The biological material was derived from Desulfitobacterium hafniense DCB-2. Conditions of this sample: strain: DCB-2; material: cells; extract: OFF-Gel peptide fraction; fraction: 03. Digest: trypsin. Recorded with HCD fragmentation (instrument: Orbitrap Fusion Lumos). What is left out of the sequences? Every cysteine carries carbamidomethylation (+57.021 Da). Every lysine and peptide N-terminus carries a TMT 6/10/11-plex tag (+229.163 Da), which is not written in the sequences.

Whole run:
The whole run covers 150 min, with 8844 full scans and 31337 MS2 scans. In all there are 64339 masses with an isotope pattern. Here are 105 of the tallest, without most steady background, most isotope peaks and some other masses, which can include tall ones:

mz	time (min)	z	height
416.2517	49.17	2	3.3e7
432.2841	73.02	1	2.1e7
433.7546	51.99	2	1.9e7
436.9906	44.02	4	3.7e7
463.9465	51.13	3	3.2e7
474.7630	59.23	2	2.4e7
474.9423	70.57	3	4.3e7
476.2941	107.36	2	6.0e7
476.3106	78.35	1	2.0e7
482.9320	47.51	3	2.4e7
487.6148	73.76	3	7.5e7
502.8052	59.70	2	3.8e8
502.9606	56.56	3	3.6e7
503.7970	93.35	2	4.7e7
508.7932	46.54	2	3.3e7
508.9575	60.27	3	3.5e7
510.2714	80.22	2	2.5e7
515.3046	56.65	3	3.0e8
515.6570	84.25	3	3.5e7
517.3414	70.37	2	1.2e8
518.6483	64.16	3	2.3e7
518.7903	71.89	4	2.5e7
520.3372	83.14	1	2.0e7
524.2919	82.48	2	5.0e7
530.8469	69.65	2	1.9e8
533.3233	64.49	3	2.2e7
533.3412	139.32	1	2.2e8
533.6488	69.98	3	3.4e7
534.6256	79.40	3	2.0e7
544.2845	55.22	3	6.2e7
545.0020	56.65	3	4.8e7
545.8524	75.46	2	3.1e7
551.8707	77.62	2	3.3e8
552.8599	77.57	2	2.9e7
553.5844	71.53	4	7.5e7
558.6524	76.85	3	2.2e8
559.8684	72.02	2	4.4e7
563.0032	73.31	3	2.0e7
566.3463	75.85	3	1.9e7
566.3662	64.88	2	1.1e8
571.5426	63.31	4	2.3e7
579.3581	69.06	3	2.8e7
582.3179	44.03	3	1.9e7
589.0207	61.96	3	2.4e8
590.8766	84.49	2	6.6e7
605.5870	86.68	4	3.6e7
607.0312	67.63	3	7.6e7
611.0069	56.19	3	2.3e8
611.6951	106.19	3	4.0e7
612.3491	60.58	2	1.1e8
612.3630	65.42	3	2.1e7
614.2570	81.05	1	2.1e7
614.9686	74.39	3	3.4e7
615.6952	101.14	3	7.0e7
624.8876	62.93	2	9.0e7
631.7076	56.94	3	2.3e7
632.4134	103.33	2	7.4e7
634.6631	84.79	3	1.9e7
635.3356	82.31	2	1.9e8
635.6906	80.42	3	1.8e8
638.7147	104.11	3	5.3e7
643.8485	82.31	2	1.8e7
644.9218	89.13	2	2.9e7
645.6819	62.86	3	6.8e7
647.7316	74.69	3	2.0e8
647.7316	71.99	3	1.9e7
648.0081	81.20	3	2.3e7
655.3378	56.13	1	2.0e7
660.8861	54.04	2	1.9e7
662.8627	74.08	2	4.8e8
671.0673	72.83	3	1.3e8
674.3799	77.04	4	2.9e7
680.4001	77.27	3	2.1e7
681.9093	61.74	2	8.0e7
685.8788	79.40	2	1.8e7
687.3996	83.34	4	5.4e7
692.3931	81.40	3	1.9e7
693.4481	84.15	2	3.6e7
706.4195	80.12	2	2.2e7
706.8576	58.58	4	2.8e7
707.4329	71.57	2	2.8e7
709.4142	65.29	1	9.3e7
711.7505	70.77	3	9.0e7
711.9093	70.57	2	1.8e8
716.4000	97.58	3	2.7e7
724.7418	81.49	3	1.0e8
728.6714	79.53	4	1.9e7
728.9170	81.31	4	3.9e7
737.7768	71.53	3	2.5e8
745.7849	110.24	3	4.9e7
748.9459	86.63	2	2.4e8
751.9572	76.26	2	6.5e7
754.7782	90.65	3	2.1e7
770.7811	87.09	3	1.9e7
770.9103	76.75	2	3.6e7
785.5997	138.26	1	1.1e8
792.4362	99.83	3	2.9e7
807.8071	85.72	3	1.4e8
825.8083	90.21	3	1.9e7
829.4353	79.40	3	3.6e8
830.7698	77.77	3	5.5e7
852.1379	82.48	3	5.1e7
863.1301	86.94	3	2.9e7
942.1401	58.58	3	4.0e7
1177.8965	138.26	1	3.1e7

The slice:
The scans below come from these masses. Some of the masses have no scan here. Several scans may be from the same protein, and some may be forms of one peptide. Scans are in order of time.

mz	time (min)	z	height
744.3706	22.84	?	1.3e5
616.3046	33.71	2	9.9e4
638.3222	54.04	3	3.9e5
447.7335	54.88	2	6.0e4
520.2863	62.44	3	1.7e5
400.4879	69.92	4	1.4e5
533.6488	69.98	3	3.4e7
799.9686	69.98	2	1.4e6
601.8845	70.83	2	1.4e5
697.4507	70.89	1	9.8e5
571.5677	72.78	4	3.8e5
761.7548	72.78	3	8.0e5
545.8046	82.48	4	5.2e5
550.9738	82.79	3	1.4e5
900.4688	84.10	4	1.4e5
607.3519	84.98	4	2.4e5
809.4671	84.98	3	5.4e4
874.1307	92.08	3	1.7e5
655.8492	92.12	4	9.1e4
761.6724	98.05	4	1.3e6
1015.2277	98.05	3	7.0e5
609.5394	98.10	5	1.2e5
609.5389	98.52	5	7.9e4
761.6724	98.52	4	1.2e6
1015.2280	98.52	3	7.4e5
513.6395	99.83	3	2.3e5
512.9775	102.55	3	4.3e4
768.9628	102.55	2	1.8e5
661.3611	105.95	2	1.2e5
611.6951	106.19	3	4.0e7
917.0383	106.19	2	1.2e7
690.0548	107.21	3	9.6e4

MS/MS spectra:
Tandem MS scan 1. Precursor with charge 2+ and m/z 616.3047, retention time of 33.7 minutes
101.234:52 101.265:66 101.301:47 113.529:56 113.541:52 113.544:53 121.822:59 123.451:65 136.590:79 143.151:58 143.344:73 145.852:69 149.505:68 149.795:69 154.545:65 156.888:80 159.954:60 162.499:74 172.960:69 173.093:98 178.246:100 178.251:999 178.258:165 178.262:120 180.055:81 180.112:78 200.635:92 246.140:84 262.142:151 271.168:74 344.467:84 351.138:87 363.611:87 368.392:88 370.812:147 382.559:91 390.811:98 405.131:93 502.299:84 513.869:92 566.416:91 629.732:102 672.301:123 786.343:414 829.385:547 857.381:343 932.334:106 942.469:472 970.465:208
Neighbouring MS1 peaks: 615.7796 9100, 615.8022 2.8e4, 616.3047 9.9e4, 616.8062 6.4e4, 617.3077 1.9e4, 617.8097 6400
Peptide call: no confident match

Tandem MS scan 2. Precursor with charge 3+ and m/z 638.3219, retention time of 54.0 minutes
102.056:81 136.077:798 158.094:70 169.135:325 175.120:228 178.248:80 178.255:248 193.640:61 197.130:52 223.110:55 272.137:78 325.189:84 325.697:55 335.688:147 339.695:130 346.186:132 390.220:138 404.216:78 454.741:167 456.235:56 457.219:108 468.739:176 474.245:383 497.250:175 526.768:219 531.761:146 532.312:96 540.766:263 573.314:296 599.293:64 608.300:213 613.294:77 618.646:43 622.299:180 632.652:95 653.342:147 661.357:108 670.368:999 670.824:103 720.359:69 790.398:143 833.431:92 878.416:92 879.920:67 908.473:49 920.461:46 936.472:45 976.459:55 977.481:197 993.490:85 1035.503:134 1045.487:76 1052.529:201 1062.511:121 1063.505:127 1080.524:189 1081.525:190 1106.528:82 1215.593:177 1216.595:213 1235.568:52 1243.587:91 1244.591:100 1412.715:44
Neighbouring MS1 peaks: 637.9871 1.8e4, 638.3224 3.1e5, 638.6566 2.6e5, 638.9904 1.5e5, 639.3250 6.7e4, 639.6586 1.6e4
Peptide call: RYEEEGSYPVQGNR
Estimated confidence: 99%
Runners-up: none
Protein: Putative gluconeogenesis factor (Dhaf_4721, B8FXW5)
Fragment annotation: immonium E (102.056); immonium Y (136.077); y(1)-NH3 (158.094); PV-CO internal (169.135); y(1) (175.120); b(1)++ (193.640); PV internal (197.130); y(2)-NH3 (272.137); PVQ internal (325.189); y(6)++ (335.688); b(3)++ (339.695); y(3) (346.186); b(4)++ (404.216); y(4)-H2O (456.235); y(4)-NH3 (457.219); b(5)++ (468.739); y(4) (474.245); b(6)++ (497.250); b(7)-H2O++ (531.761); b(2)-NH3 (532.312); b(7)++ (540.766); y(5) (573.314); b(8)-H2O++ (613.294); b(8)++ (622.299); y(6)-NH3 (653.342); b(3)-NH3 (661.357); y(6) (670.368); b(9)++ (670.824); b(10)++ (720.359); b(4)-NH3 (790.398); y(7) (833.431); a(5) (908.473); y(8) (920.461); b(5) (936.472); b(6)-NH3 (976.459); y(9) (977.481); b(6) (993.490); a(7) (1052.529); b(7)-H2O (1062.511); b(7)-NH3 (1063.505); b(7) (1080.524); b(7) isotope (1081.525); y(10) (1106.528); a(8) (1215.593); a(8) isotope (1216.595); y(11) (1235.568); b(8) (1243.587); b(8) isotope (1244.591)

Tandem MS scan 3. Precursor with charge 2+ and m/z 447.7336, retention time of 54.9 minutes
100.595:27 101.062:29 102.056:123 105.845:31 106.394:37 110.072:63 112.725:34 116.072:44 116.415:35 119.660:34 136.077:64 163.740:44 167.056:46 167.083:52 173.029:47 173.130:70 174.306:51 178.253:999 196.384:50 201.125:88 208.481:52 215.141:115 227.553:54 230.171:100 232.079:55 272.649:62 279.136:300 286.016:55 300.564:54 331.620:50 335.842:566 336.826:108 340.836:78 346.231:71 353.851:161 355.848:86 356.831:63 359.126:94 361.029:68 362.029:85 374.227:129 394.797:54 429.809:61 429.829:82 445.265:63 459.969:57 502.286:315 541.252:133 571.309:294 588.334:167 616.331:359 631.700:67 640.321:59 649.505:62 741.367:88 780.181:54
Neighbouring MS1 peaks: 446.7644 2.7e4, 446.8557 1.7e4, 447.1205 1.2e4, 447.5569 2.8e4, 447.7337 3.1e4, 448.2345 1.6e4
Peptide call: GSAGNPY
Estimated confidence: 85%
Runners-up: none
Protein: Rubrerythrin (Dhaf_2235, B8FSQ7)
Fragment annotation: immonium Y (136.077); intact tag (230.171); y(2) (279.136); a(2) (346.231); b(2) (374.227); b(3) (445.265); b(4) (502.286); a(5) (588.334); b(5) (616.331)

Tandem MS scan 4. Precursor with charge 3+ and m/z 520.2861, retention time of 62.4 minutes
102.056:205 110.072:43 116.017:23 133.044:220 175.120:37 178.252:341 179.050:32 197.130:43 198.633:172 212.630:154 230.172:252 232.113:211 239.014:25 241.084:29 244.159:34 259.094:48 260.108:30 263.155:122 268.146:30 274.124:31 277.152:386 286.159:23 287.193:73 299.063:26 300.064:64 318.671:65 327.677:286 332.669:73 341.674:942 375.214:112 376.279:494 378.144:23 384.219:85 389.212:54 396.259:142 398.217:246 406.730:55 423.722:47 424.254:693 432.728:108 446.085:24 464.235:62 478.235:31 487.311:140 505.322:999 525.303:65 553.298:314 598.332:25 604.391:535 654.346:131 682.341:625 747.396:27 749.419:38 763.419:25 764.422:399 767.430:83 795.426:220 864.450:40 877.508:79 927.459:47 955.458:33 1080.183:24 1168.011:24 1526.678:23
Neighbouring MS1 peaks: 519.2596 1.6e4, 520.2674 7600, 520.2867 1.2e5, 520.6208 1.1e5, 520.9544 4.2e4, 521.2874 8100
Peptide call: GHEELCVEK
Estimated confidence: 99%
Runners-up: none
Protein: Coat F domain protein (Dhaf_2842, B8FXE7)
Fragment annotation: immonium E (102.056); immonium H (110.072); immonium C(cam) (133.044); b(2)++ (212.630); intact tag (230.172); CV-CO internal (232.113); EE-H2O internal (241.084); y(2)-H2O++ (244.159); EE internal (259.094); CV internal (260.108); b(3)-H2O++ (268.146); LC internal (274.124); b(3)++ (277.152); b(1) (287.193); b(4)-H2O++ (332.669); b(4)++ (341.674); y(1) (376.279); b(5)-H2O++ (389.212); a(2) (396.259); b(5)++ (398.217); b(2) (424.254); b(6)++ (478.235); y(2)-H2O (487.311); y(2) (505.322); a(3) (525.303); b(3) (553.298); y(3) (604.391); a(4) (654.346); b(4) (682.341); y(4)-NH3 (747.396); y(4) (764.422); a(5) (767.430); b(5) (795.426); y(5) (877.508); a(6) (927.459); b(6) (955.458)

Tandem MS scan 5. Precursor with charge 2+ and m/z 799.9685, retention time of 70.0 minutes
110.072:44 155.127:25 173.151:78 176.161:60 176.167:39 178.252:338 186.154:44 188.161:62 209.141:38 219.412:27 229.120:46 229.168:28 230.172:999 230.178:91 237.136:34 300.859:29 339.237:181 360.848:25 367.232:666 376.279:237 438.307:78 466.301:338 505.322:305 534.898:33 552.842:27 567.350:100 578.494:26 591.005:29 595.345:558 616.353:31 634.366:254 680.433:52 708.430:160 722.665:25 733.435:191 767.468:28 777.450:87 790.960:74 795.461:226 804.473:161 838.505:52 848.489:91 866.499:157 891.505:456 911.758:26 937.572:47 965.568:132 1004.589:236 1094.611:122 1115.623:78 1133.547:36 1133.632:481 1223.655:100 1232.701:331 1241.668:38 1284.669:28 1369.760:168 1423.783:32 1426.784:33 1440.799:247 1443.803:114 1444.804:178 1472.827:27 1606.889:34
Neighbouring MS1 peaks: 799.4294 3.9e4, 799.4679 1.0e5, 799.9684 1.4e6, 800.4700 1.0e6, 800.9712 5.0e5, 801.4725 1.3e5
Peptide call: HVEISAVEEK
Estimated confidence: 99%
Runners-up: none
Protein: Alanine--glyoxylate transaminase (Dhaf_4850, B8G0A9)
Fragment annotation: immonium H (110.072); VE internal (229.120); intact tag (230.172); a(1) (339.237); b(1) (367.232); y(1) (376.279); a(2) (438.307); b(2) (466.301); y(2) (505.322); a(3) (567.350); b(3) (595.345); y(3)-H2O (616.353); y(3) (634.366); a(4) (680.433); b(4) (708.430); y(4) (733.435); a(5) (767.468); b(5)-H2O (777.450); parent-H2O++ (790.960); b(5) (795.461); y(5) (804.473); a(6) (838.505); b(6)-H2O (848.489); b(6) (866.499); y(6) (891.505); a(7) (937.572); b(7) (965.568); y(7) (1004.589); b(8) (1094.611); y(8)-H2O (1115.623); y(8) (1133.632); b(9) (1223.655); y(9) (1232.701)

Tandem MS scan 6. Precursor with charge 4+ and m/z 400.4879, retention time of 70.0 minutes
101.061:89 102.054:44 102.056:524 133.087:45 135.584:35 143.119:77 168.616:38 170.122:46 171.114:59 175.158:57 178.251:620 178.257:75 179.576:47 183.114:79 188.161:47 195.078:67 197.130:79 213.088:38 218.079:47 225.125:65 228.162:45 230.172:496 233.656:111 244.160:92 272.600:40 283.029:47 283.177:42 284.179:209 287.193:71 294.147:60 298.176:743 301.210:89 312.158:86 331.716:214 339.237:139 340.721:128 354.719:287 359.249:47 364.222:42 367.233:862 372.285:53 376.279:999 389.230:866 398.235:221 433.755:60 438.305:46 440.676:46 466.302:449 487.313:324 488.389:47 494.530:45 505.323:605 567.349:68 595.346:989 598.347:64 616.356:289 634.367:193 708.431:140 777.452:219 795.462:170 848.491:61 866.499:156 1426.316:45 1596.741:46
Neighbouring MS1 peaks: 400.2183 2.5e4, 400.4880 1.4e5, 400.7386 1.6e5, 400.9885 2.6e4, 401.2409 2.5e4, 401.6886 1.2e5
Same neutral mass as scan 5, in a different charge state and at about the same time. Shared peaks include that scan's b(2), b(3), b(4), b(5), b(6), y(1), y(2) and y(3).
Peptide call: HVEISAVEEK
Estimated confidence: 99%
Runners-up: none
Protein: Alanine--glyoxylate transaminase (Dhaf_4850, B8G0A9)
Fragment annotation: immonium E (102.056); AV-CO internal (143.119); AV internal (171.114); intact tag (230.172); b(2)++ (233.656); y(2)-H2O++ (244.160); b(3)++ (298.176); a(1) (339.237); b(4)++ (354.719); y(1)-NH3 (359.249); b(1) (367.233); y(1) (376.279); b(5)-H2O++ (389.230); b(5)++ (398.235); b(6)++ (433.755); a(2) (438.305); b(2) (466.302); y(2)-H2O (487.313); y(2) (505.323); a(3) (567.349); b(3) (595.346); y(3)-H2O (616.356); y(3) (634.367); b(4) (708.431); b(5)-H2O (777.452); b(5) (795.462); b(6)-H2O (848.491); b(6) (866.499)

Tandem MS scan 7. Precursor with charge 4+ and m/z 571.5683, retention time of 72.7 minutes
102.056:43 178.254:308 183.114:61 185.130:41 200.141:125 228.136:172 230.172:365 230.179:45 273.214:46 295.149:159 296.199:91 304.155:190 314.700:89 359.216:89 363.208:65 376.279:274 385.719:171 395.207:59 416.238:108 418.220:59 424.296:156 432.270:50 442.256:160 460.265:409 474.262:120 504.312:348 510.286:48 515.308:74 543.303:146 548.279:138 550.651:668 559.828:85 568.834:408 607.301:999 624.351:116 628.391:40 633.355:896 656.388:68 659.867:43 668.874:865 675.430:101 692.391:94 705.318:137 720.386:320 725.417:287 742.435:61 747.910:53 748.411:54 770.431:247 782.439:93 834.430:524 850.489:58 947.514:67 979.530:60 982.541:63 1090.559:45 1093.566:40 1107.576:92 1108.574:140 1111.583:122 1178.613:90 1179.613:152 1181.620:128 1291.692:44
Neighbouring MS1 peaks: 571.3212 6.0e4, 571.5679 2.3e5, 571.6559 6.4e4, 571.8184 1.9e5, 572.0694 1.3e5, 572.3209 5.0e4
Peptide call: ETM(ox)LNLAEECNKK
Estimated confidence: 99%
Runners-up: none
Protein: Peptidase T (pepT, B8G1J0)
Fragment annotation: immonium E (102.056); LA internal (185.130); LN-CO internal (200.141); LN internal (228.136); intact tag (230.172); b(1) (359.216); y(1) (376.279); y(3)++ (424.296); a(2) (432.270); b(2)-H2O (442.256); b(2) (460.265); y(4)++ (504.312); b(3)-CH4SO (543.303); y(5)-H2O++ (559.828); y(5)++ (568.834); b(3) (607.301); y(6)-H2O++ (624.351); y(6)++ (633.355); b(4)-CH4SO (656.388); y(7)-H2O++ (659.867); y(7)++ (668.874); a(4) (692.391); b(4) (720.386); y(8)++ (725.417); b(5)-CH4SO (770.431); y(9)++ (782.439); b(5) (834.430); b(6) (947.514)

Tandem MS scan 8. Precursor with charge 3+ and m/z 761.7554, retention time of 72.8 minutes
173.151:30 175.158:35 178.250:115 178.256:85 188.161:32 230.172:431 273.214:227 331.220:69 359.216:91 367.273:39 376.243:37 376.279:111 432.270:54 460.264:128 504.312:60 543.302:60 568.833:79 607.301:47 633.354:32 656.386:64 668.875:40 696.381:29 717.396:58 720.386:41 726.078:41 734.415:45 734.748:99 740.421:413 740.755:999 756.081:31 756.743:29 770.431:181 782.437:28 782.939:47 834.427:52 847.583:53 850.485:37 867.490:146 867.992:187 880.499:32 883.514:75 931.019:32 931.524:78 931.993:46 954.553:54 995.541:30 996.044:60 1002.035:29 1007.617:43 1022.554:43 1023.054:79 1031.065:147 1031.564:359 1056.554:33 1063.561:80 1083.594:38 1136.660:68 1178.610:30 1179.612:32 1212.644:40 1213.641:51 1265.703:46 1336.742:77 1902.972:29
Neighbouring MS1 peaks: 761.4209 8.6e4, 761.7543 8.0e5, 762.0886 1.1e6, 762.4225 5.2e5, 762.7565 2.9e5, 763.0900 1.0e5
The same neutral mass as scan 7, at another charge and at about the same time. Shared peaks include scan 7's b(4), b(5), y(1), y(4)++, y(5)++, y(6)++, y(7)++ and y(9)++.
Peptide call: ETM(ox)LNLAEECNKK
Estimated confidence: 99%
Runners-up: none
Protein: Peptidase T (pepT, B8G1J0)
Fragment annotation: intact tag (230.172); a(1) (331.220); b(1) (359.216); y(2)++ (367.273); y(1) (376.279); a(2) (432.270); b(2) (460.264); y(4)++ (504.312); b(3)-CH4SO (543.302); y(5)++ (568.833); b(3) (607.301); y(6)++ (633.354); b(4)-CH4SO (656.386); y(7)++ (668.875); b(4) (720.386); parent-CH4SO+++ (740.421); parent-CH4SO+++ isotope (740.755); parent-NH3+++ (756.081); b(5)-CH4SO (770.431); y(9)++ (782.437); y(9)++ isotope (782.939); b(5) (834.427); y(3) (847.583); b(6)-CH4SO (883.514); b(7)-CH4SO (954.553); y(4) (1007.617); b(8)-CH4SO (1083.594); y(5) (1136.660); b(9)-CH4SO (1212.644); b(9)-CH4SO isotope (1213.641); y(6) (1265.703); y(7) (1336.742)

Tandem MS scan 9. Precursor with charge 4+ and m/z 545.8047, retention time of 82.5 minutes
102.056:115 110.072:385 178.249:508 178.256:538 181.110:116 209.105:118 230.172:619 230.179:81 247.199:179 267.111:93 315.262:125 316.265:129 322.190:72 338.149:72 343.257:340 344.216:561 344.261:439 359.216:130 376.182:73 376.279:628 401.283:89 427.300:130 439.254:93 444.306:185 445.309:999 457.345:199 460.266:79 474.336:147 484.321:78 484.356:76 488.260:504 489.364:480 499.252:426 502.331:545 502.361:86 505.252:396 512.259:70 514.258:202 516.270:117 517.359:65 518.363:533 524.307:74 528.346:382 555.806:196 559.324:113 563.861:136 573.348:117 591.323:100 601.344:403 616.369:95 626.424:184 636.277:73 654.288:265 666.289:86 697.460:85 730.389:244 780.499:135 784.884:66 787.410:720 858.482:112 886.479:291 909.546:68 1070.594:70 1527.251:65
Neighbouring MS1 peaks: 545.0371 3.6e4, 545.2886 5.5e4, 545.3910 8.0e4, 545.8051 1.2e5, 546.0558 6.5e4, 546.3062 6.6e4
Peptide call: EELEGVLAHEM(ox)AHIK
Estimated confidence: 99%
Runners-up: none
Protein: Protease HtpX homolog (htpX, B8G2E4)
Fragment annotation: immonium E (102.056); immonium H (110.072); intact tag (230.172); LAH internal (322.190); AHE internal (338.149); b(1) (359.216); y(1) (376.279); a(2) (460.266); b(2) (488.260); y(2) (489.364); y(7)++ (555.806); y(8)-CH4SO++ (559.324); a(3) (573.348); y(8)++ (591.323); b(3) (601.344); y(3) (626.424); y(4) (697.460); b(4) (730.389); y(5)-CH4SO (780.499); b(5) (787.410); a(6) (858.482); b(6) (886.479); y(6)-CH4SO (909.546); b(8) (1070.594)

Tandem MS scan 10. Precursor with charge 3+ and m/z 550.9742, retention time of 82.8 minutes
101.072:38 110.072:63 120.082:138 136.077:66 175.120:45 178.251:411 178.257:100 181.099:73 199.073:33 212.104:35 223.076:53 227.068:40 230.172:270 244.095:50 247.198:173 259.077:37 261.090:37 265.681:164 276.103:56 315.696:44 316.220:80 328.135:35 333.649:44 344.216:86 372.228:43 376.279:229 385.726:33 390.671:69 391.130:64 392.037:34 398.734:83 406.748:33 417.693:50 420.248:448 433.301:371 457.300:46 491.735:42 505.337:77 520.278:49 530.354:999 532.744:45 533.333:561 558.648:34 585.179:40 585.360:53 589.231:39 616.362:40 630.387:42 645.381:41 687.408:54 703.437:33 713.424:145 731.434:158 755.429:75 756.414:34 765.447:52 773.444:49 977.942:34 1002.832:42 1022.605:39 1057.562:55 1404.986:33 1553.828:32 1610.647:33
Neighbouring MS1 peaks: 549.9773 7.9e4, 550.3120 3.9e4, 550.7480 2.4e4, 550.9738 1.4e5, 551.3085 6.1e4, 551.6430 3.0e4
Peptide call: W(kyn)LPTM(ox)QDPGK
Estimated confidence: 90%
Runners-up: none
Protein: Alanine--glyoxylate transaminase (Dhaf_4850, B8G0A9)
Fragment annotation: immonium Q (101.072); intact tag (230.172); QD internal (244.095); y(3)++ (265.681); M(ox)Q internal (276.103); y(1) (376.279); M(ox)QD internal (391.130); b(1) (420.248); y(2) (433.301); a(2) (505.337); y(3) (530.354); b(2) (533.333); PTM(ox)QD internal (589.231); b(3) (630.387); y(4) (645.381); a(4) (703.437); b(4)-H2O (713.424); b(4) (731.434); y(5)-H2O (755.429); y(5)-NH3 (756.414); y(5) (773.444); b(7)-CH4SO (1057.562)

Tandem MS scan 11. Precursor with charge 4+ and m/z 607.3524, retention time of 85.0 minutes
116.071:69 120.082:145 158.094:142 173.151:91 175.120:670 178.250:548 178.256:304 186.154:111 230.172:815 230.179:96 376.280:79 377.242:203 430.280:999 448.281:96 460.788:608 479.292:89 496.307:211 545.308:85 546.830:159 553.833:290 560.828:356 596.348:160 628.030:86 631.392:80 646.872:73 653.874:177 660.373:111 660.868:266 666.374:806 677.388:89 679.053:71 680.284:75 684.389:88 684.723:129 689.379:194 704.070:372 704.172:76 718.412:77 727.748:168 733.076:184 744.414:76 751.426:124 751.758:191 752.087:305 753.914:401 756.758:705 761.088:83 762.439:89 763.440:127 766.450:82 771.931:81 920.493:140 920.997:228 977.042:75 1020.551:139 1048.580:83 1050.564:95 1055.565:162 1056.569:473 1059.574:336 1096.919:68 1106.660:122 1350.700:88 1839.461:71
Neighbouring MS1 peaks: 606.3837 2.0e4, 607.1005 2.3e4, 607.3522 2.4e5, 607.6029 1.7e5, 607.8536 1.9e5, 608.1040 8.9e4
Peptide call: FAKDAEAEGFKDLAAR
Estimated confidence: 99%
Runners-up: none
Protein: Rubrerythrin (Dhaf_2235, B8FSQ7)
Fragment annotation: immonium F (120.082); y(1)-NH3 (158.094); y(1) (175.120); intact tag (230.172); b(1) (377.242); y(4) (430.280); b(2) (448.281); b(4)++ (460.788); b(5)++ (496.307); y(5) (545.308); y(8)++ (553.833); b(6)++ (560.828); b(7)++ (596.348); b(11)+++ (628.030); y(10)++ (653.874); y(14)+++ (660.373); b(8)++ (660.868); b(12)+++ (666.374); GFKD internal (677.388); b(9)++ (689.379); b(13)+++ (704.070); b(14)+++ (727.748); b(15)+++ (751.426); b(15)+++ isotope (751.758); b(15)+++ 2nd isotope (752.087); y(12)++ (753.914); y(8) (1106.660)

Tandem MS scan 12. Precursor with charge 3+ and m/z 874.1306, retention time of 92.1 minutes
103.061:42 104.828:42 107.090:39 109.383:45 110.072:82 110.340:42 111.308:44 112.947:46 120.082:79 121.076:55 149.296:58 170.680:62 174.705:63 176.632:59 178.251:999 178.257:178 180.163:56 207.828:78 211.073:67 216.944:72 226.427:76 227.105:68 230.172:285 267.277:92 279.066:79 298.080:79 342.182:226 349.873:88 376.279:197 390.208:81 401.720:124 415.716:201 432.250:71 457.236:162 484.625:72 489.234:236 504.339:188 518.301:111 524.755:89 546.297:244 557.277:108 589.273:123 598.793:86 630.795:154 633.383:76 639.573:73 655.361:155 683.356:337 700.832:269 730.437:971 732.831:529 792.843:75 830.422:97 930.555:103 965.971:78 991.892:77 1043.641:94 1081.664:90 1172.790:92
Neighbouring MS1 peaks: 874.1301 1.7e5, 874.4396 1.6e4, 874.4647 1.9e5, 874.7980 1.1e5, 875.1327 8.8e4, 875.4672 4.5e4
Peptide call: CGVHFM(ox)AETADILTVPEQK
Estimated confidence: 99%
Runners-up: none
Protein: Quinolinate synthase (nadA, B8FY93)
Fragment annotation: immonium H (110.072); immonium F (120.082); PE internal (227.105); intact tag (230.172); b(4)++ (342.182); y(1) (376.279); b(1) (390.208); b(5)++ (415.716); b(6)++ (489.234); y(2) (504.339); a(3) (518.301); b(7)++ (524.755); b(3) (546.297); b(8)++ (589.273); b(9)-H2O++ (630.795); y(3) (633.383); a(4) (655.361); b(4) (683.356); y(4) (730.437); b(11)++ (732.831); b(5) (830.422); y(6) (930.555); y(7) (1043.641)

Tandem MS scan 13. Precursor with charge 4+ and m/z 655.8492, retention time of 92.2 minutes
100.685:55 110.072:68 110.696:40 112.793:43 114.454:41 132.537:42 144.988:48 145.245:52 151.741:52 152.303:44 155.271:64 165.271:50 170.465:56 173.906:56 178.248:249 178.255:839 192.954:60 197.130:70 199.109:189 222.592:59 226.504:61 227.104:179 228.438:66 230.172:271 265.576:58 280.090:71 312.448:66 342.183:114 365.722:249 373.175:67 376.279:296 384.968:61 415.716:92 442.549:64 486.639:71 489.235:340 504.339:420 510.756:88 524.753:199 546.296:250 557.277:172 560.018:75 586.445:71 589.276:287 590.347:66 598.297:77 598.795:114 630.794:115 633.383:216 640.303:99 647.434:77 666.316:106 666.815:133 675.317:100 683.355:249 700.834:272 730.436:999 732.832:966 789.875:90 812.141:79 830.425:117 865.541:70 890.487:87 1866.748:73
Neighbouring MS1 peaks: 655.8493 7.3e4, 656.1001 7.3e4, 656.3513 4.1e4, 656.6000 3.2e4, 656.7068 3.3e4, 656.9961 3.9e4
The same neutral mass as scan 12, in a different charge state and at about the same time. The peaks in common include scan 12's b(6)++, b(7)++, b(8)++, b(11)++, y(1), y(2), y(3) and y(4).
Peptide call: CGVHFM(ox)AETADILTVPEQK
Estimated confidence: 99%
Runners-up: none
Protein: Quinolinate synthase (nadA, B8FY93)
Fragment annotation: immonium H (110.072); VP internal (197.130); PE-CO internal (199.109); PE internal (227.104); intact tag (230.172); b(4)++ (342.183); y(4)++ (365.722); AETA internal (373.175); y(1) (376.279); b(5)++ (415.716); b(6)++ (489.235); y(2) (504.339); b(7)++ (524.753); b(3) (546.296); b(8)++ (589.276); b(9)-H2O++ (630.794); y(3) (633.383); b(10)-H2O++ (666.316); b(10)-H2O++ isotope (666.815); b(10)++ (675.317); b(4) (683.355); y(4) (730.436); b(11)++ (732.832); b(5) (830.425)

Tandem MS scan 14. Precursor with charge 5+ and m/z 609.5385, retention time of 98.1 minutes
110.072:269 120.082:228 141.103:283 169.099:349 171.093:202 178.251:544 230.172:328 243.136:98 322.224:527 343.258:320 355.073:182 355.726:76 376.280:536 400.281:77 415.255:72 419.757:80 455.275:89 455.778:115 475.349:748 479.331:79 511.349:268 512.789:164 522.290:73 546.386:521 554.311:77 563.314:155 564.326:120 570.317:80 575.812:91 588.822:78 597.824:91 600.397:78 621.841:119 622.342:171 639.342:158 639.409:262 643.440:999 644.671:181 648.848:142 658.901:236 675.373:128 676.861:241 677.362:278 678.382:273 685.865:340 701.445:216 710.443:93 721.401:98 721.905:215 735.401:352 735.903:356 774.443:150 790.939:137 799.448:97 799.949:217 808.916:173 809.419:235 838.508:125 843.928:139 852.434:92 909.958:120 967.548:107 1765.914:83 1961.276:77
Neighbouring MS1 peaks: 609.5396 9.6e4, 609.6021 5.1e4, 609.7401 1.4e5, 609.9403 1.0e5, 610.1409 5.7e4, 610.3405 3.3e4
Peptide call: AVTVTHADTSTGVM(ox)SNLEELVPAVK
Estimated confidence: 99%
Runners-up: none
Protein: Alanine--glyoxylate transaminase (Dhaf_4850, B8G0A9)
Fragment annotation: immonium H (110.072); PA-CO internal (141.103); PA internal (169.099); intact tag (230.172); LE internal (243.136); y(4)++ (322.224); y(1) (376.280); b(2) (400.281); b(6)++ (419.757); b(7)++ (455.275); y(2) (475.349); b(8)++ (512.789); y(3) (546.386); b(9)-H2O++ (554.311); b(9)++ (563.314); b(10)-H2O++ (597.824); b(4) (600.397); y(4) (643.440); b(12)-H2O++ (676.861); b(12)-H2O++ isotope (677.362); b(12)++ (685.865); b(5) (701.445); b(13)++ (735.401); b(13)++ isotope (735.903); b(14)++ (808.916); b(14)++ isotope (809.419); b(6) (838.508); b(15)++ (852.434)

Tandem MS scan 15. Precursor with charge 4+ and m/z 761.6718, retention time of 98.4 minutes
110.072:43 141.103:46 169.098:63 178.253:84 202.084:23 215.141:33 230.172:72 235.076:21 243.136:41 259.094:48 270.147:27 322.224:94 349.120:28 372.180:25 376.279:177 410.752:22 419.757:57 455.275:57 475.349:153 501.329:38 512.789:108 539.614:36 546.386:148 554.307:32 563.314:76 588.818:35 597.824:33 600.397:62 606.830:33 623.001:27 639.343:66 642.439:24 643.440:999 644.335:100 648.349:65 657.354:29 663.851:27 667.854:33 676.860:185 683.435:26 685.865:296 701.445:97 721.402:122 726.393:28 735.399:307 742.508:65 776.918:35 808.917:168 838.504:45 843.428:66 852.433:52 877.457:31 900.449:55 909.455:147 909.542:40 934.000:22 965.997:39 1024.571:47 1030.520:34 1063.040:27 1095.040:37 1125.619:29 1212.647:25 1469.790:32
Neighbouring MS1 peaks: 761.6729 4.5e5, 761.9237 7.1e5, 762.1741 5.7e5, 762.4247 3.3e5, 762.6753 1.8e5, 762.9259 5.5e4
Same neutral mass as scan 14, in a different charge state and at about the same time. The peaks in common include scan 14's b(13)++, b(14)++, b(15)++, y(1), y(2), y(3), y(4) and y(4)++.
Peptide call: AVTVTHADTSTGVM(ox)SNLEELVPAVK
Estimated confidence: 99%
Runners-up: none
Protein: Alanine--glyoxylate transaminase (Dhaf_4850, B8G0A9)
Fragment annotation: immonium H (110.072); PA-CO internal (141.103); PA internal (169.098); SN internal (202.084); LE-CO internal (215.141); intact tag (230.172); M(ox)S internal (235.076); LE internal (243.136); EE internal (259.094); y(4)++ (322.224); M(ox)SN internal (349.120); LEE internal (372.180); y(1) (376.279); b(6)-H2O++ (410.752); b(6)++ (419.757); b(7)++ (455.275); y(2) (475.349); b(3) (501.329); b(8)++ (512.789); y(3) (546.386); b(9)-H2O++ (554.307); b(9)++ (563.314); b(10)-H2O++ (597.824); b(4) (600.397); b(10)++ (606.830); y(4) (643.440); b(11)-H2O++ (648.349); b(11)++ (657.354); b(12)-H2O++ (676.860); b(5)-H2O (683.435); b(12)++ (685.865); b(5) (701.445); b(13)-H2O++ (726.393); b(13)++ (735.399); y(5) (742.508); b(14)++ (808.917); b(6) (838.504); b(15)-H2O++ (843.428); b(15)++ (852.433); b(16)-H2O++ (900.449); b(16)++ (909.455); b(7) (909.542); b(17)++ (965.997); b(8) (1024.571); b(18)++ (1030.520); b(19)++ (1095.040); b(9) (1125.619); b(10) (1212.647); b(13) (1469.790)

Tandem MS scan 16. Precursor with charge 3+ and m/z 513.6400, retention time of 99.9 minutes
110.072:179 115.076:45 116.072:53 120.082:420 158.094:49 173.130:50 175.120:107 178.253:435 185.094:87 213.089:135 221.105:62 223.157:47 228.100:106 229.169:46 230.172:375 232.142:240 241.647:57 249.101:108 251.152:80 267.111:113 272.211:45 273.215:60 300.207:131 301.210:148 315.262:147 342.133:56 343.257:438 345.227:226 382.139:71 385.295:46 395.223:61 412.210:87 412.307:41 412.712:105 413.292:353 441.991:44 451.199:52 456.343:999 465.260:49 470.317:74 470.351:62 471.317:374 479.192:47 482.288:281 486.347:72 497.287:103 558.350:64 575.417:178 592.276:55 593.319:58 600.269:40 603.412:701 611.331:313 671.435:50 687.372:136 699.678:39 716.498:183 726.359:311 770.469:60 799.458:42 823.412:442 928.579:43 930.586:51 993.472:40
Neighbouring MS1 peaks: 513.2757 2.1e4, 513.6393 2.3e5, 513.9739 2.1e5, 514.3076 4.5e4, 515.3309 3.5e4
Peptide call: ILFLPDEHLGR
Estimated confidence: 99%
Runners-up: none
Protein: Quinolinate synthase (nadA, B8FY93)
Fragment annotation: immonium H (110.072); immonium F (120.082); y(1)-NH3 (158.094); y(1) (175.120); PD-CO internal (185.094); PD internal (213.089); HL-CO internal (223.157); intact tag (230.172); y(2) (232.142); y(4)++ (241.647); EH-H2O internal (249.101); HL internal (251.152); EH internal (267.111); a(1) (315.262); PDE internal (342.133); b(1) (343.257); y(3) (345.227); DEH internal (382.139); y(7)++ (412.210); b(2) (456.343); y(4)-NH3 (465.260); PDEH internal (479.192); y(4) (482.288); a(3) (575.417); PDEHL internal (592.276); y(5)-H2O (593.319); b(3) (603.412); y(5) (611.331); b(4) (716.498); y(6) (726.359); y(7) (823.412); b(6) (928.579)

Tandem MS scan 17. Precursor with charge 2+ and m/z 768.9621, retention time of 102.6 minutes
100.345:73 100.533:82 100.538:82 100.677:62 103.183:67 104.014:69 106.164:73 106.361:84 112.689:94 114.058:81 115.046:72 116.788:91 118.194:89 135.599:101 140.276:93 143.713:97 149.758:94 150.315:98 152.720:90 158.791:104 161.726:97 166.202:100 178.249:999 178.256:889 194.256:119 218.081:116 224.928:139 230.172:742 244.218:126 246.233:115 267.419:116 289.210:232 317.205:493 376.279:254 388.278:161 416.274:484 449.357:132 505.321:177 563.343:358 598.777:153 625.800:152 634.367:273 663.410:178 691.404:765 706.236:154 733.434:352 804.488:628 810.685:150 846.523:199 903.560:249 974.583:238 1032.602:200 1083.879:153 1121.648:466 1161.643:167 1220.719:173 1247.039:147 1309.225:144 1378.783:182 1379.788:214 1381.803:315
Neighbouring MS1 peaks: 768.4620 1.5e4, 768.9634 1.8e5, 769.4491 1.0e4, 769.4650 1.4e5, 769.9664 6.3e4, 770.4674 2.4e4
Peptide call: SVFQLVEEK
Estimated confidence: 99%
Runners-up: none
Protein: Rubrerythrin (Dhaf_2235, B8FSQ7)
Fragment annotation: intact tag (230.172); a(1) (289.210); b(1) (317.205); y(1) (376.279); a(2) (388.278); b(2) (416.274); y(2) (505.321); b(3) (563.343); y(3) (634.367); a(4) (663.410); b(4) (691.404); y(4) (733.434); b(5) (804.488); y(5) (846.523); b(6) (903.560); y(6) (974.583); b(7) (1032.602); y(7) (1121.648); b(8) (1161.643); y(8) (1220.719)

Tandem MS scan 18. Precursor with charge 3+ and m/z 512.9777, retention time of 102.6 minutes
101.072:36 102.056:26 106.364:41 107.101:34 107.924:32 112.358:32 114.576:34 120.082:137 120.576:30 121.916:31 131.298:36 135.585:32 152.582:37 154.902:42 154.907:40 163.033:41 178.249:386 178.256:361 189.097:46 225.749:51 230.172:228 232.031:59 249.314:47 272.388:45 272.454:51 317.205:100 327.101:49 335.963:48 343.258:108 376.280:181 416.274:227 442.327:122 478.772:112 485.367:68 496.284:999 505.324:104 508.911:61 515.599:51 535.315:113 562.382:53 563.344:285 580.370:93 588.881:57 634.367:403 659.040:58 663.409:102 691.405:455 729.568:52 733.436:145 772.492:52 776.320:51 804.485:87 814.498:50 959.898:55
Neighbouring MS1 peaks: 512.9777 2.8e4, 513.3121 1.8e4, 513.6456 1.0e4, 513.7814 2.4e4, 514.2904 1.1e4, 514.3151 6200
The same neutral mass as scan 17, in a different charge state and at about the same time. Shared peaks include that scan's b(2), b(3), b(4), b(5), y(1), y(2), y(3) and y(4).
Peptide call: SVFQLVEEK
Estimated confidence: 99%
Runners-up: none
Protein: Rubrerythrin (Dhaf_2235, B8FSQ7)
Fragment annotation: immonium Q (101.072); immonium E (102.056); immonium F (120.082); intact tag (230.172); b(1) (317.205); y(1) (376.280); b(2) (416.274); y(2) (505.324); b(3) (563.344); y(3) (634.367); a(4) (663.409); b(4) (691.405); y(4) (733.436); b(5) (804.485)

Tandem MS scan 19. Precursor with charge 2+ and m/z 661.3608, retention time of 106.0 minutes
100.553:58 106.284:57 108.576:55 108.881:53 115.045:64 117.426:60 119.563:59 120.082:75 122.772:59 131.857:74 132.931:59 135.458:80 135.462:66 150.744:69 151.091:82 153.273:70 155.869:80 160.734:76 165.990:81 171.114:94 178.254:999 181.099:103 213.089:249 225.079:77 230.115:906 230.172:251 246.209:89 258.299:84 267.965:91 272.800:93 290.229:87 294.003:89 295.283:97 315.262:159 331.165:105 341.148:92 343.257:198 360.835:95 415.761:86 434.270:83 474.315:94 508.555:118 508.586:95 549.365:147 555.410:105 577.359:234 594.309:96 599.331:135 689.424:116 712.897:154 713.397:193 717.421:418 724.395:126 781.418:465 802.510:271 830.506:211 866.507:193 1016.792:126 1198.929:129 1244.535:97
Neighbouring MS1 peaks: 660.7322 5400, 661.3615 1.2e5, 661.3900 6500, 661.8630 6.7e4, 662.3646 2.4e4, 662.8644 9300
Peptide call: LSFM(ox)GLPTPN
Estimated confidence: 98%
Runners-up: none
Protein: Peptidase T (pepT, B8G1J0)
Fragment annotation: immonium F (120.082); y(2)-NH3 (213.089); y(2) (230.115); intact tag (230.172); a(1) (315.262); y(3) (331.165); b(1) (343.257); a(3) (549.365); b(3) (577.359); b(5)-CH4SO (717.421); b(4) (724.395); b(5) (781.418); b(6)-CH4SO (830.506)

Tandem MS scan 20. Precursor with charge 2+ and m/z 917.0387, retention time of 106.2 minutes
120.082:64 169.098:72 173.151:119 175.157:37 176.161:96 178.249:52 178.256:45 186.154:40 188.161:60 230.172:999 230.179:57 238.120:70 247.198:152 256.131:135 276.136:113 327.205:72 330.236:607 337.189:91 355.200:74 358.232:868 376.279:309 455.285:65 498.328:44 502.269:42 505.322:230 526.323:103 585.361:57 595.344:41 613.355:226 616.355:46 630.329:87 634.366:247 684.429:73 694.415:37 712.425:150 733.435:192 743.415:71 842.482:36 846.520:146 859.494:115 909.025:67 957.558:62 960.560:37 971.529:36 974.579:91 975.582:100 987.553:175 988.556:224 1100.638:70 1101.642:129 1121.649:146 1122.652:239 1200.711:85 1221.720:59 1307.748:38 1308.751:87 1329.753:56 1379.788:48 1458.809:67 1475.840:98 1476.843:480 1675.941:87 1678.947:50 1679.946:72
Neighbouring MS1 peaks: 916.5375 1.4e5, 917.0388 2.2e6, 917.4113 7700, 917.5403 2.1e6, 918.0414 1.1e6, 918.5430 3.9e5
Against scan 18, the neutral mass is about 296.15 Da heavier. Recurring here: scan 18's y(1), y(2), y(3) and y(4). Shifted by that mass: scan 18's b(1) to 613.355 (b(4) here), b(2) to 712.425 (b(5) here), b(3) to 859.494 (b(6) here), b(4) to 987.553 (b(7) here), b(5) to 1100.638 (b(8) here).
Peptide call: QPASVFQLVEEK
Estimated confidence: 99%
Runners-up: none
Protein: Rubrerythrin (Dhaf_2235, B8FSQ7)
Fragment annotation: immonium F (120.082); PA internal (169.098); intact tag (230.172); PAS-H2O internal (238.120); PAS internal (256.131); FQ internal (276.136); a(1) (330.236); PASV internal (355.200); b(1) (358.232); y(1) (376.279); b(2) (455.285); a(3) (498.328); PASVF internal (502.269); y(2) (505.322); b(3) (526.323); a(4) (585.361); b(4)-H2O (595.344); b(4) (613.355); y(3)-H2O (616.355); PASVFQ internal (630.329); y(3) (634.366); a(5) (684.429); b(5)-H2O (694.415); b(5) (712.425); y(4) (733.435); y(5) (846.520); b(6) (859.494); y(6)-NH3 (957.558); y(6) (974.579); y(6) isotope (975.582); b(7) (987.553); b(8) (1100.638); y(7) (1121.649); y(9) (1307.748); y(11)-NH3 (1458.809); y(11) (1475.840)

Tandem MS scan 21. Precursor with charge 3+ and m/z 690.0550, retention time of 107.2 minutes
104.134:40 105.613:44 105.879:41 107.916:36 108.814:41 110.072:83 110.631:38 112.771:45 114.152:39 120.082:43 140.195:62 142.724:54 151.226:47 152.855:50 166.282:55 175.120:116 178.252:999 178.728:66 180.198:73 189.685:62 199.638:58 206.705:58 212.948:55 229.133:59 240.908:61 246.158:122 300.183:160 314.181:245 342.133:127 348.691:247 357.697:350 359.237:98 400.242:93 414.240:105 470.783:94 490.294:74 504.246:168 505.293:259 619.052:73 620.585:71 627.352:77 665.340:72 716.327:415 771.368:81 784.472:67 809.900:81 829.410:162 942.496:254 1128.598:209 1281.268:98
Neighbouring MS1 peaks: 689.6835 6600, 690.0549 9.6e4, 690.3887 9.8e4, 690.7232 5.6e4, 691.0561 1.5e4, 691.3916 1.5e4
Peptide call: M(ox)LHSIISVLLPDEEAR
Estimated confidence: 99%
Runners-up: none
Protein: Putative gluconeogenesis factor (Dhaf_4721, B8FXW5)
Fragment annotation: immonium H (110.072); y(1) (175.120); y(2)-NH3 (229.133); y(2) (246.158); b(3)++ (314.181); PDE internal (342.133); b(4)-H2O++ (348.691); b(4)++ (357.697); b(5)++ (414.240); b(6)++ (470.783); b(2) (490.294); y(4) (504.246); b(7)-H2O++ (505.293); b(3) (627.352); y(6) (716.327); y(7) (829.410); y(8) (942.496); y(10) (1128.598)

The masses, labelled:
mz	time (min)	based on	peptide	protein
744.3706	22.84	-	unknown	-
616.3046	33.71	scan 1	unknown	-
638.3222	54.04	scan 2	RYEEEGSYPVQGNR	Putative gluconeogenesis factor (B8FXW5)
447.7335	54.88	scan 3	GSAGNPY	Rubrerythrin (B8FSQ7)
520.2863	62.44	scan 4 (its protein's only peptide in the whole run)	GHEELCVEK	Coat F domain protein (B8FXE7) (rests on one peptide)
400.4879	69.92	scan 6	HVEISAVEEK	Alanine--glyoxylate transaminase (B8G0A9)
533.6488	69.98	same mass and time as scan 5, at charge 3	HVEISAVEEK	Alanine--glyoxylate transaminase (B8G0A9)
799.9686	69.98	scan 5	HVEISAVEEK	Alanine--glyoxylate transaminase (B8G0A9)
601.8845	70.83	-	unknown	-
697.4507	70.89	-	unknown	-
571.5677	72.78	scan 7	ETM(ox)LNLAEECNKK	pepT
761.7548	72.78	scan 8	ETM(ox)LNLAEECNKK	pepT
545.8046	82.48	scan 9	EELEGVLAHEM(ox)AHIK	htpX
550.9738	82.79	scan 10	W(kyn)LPTM(ox)QDPGK	Alanine--glyoxylate transaminase (B8G0A9)
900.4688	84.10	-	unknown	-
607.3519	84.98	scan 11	FAKDAEAEGFKDLAAR	Rubrerythrin (B8FSQ7)
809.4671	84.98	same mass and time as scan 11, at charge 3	FAKDAEAEGFKDLAAR	Rubrerythrin (B8FSQ7)
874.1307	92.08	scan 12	CGVHFM(ox)AETADILTVPEQK	nadA
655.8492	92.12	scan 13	CGVHFM(ox)AETADILTVPEQK	nadA
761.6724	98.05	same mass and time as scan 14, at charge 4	AVTVTHADTSTGVM(ox)SNLEELVPAVK	Alanine--glyoxylate transaminase (B8G0A9)
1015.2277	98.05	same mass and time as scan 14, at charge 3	AVTVTHADTSTGVM(ox)SNLEELVPAVK	Alanine--glyoxylate transaminase (B8G0A9)
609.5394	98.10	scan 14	AVTVTHADTSTGVM(ox)SNLEELVPAVK	Alanine--glyoxylate transaminase (B8G0A9)
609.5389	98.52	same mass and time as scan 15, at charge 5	AVTVTHADTSTGVM(ox)SNLEELVPAVK	Alanine--glyoxylate transaminase (B8G0A9)
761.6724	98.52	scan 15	AVTVTHADTSTGVM(ox)SNLEELVPAVK	Alanine--glyoxylate transaminase (B8G0A9)
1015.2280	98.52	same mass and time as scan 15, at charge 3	AVTVTHADTSTGVM(ox)SNLEELVPAVK	Alanine--glyoxylate transaminase (B8G0A9)
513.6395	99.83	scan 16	ILFLPDEHLGR	nadA
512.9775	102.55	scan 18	SVFQLVEEK	Rubrerythrin (B8FSQ7)
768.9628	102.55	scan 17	SVFQLVEEK	Rubrerythrin (B8FSQ7)
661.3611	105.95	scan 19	LSFM(ox)GLPTPN	pepT
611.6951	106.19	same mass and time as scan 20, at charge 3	QPASVFQLVEEK	Rubrerythrin (B8FSQ7)
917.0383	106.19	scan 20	QPASVFQLVEEK	Rubrerythrin (B8FSQ7)
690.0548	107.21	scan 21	M(ox)LHSIISVLLPDEEAR	Putative gluconeogenesis factor (B8FXW5)

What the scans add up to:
- Scans 2 and 21: 2 peptides of Putative gluconeogenesis factor (Dhaf_4721, B8FXW5). These scans cover residues 93-108 and 381-394 of its 457 residues.
- Scans 3, 11, 17, 18 and 20: 4 peptides of Rubrerythrin (Dhaf_2235, B8FSQ7). These scans cover residues 200-218 and 306-321 of its 392 residues.
- Scans 5, 6, 10, 14 and 15: 3 peptides of Alanine--glyoxylate transaminase (Dhaf_4850, B8G0A9). These scans cover residues 114-123, 131-155 and 233-242 of its 390 residues.
- Scans 7, 8 and 19: 2 peptides of Peptidase T (pepT, B8G1J0). These scans cover residues 293-305 and 361-370 of its 410 residues.
- Scans 12, 13 and 16: 2 peptides of Quinolinate synthase (nadA, B8FY93). These scans cover residues 75-93 and 172-182 of its 360 residues.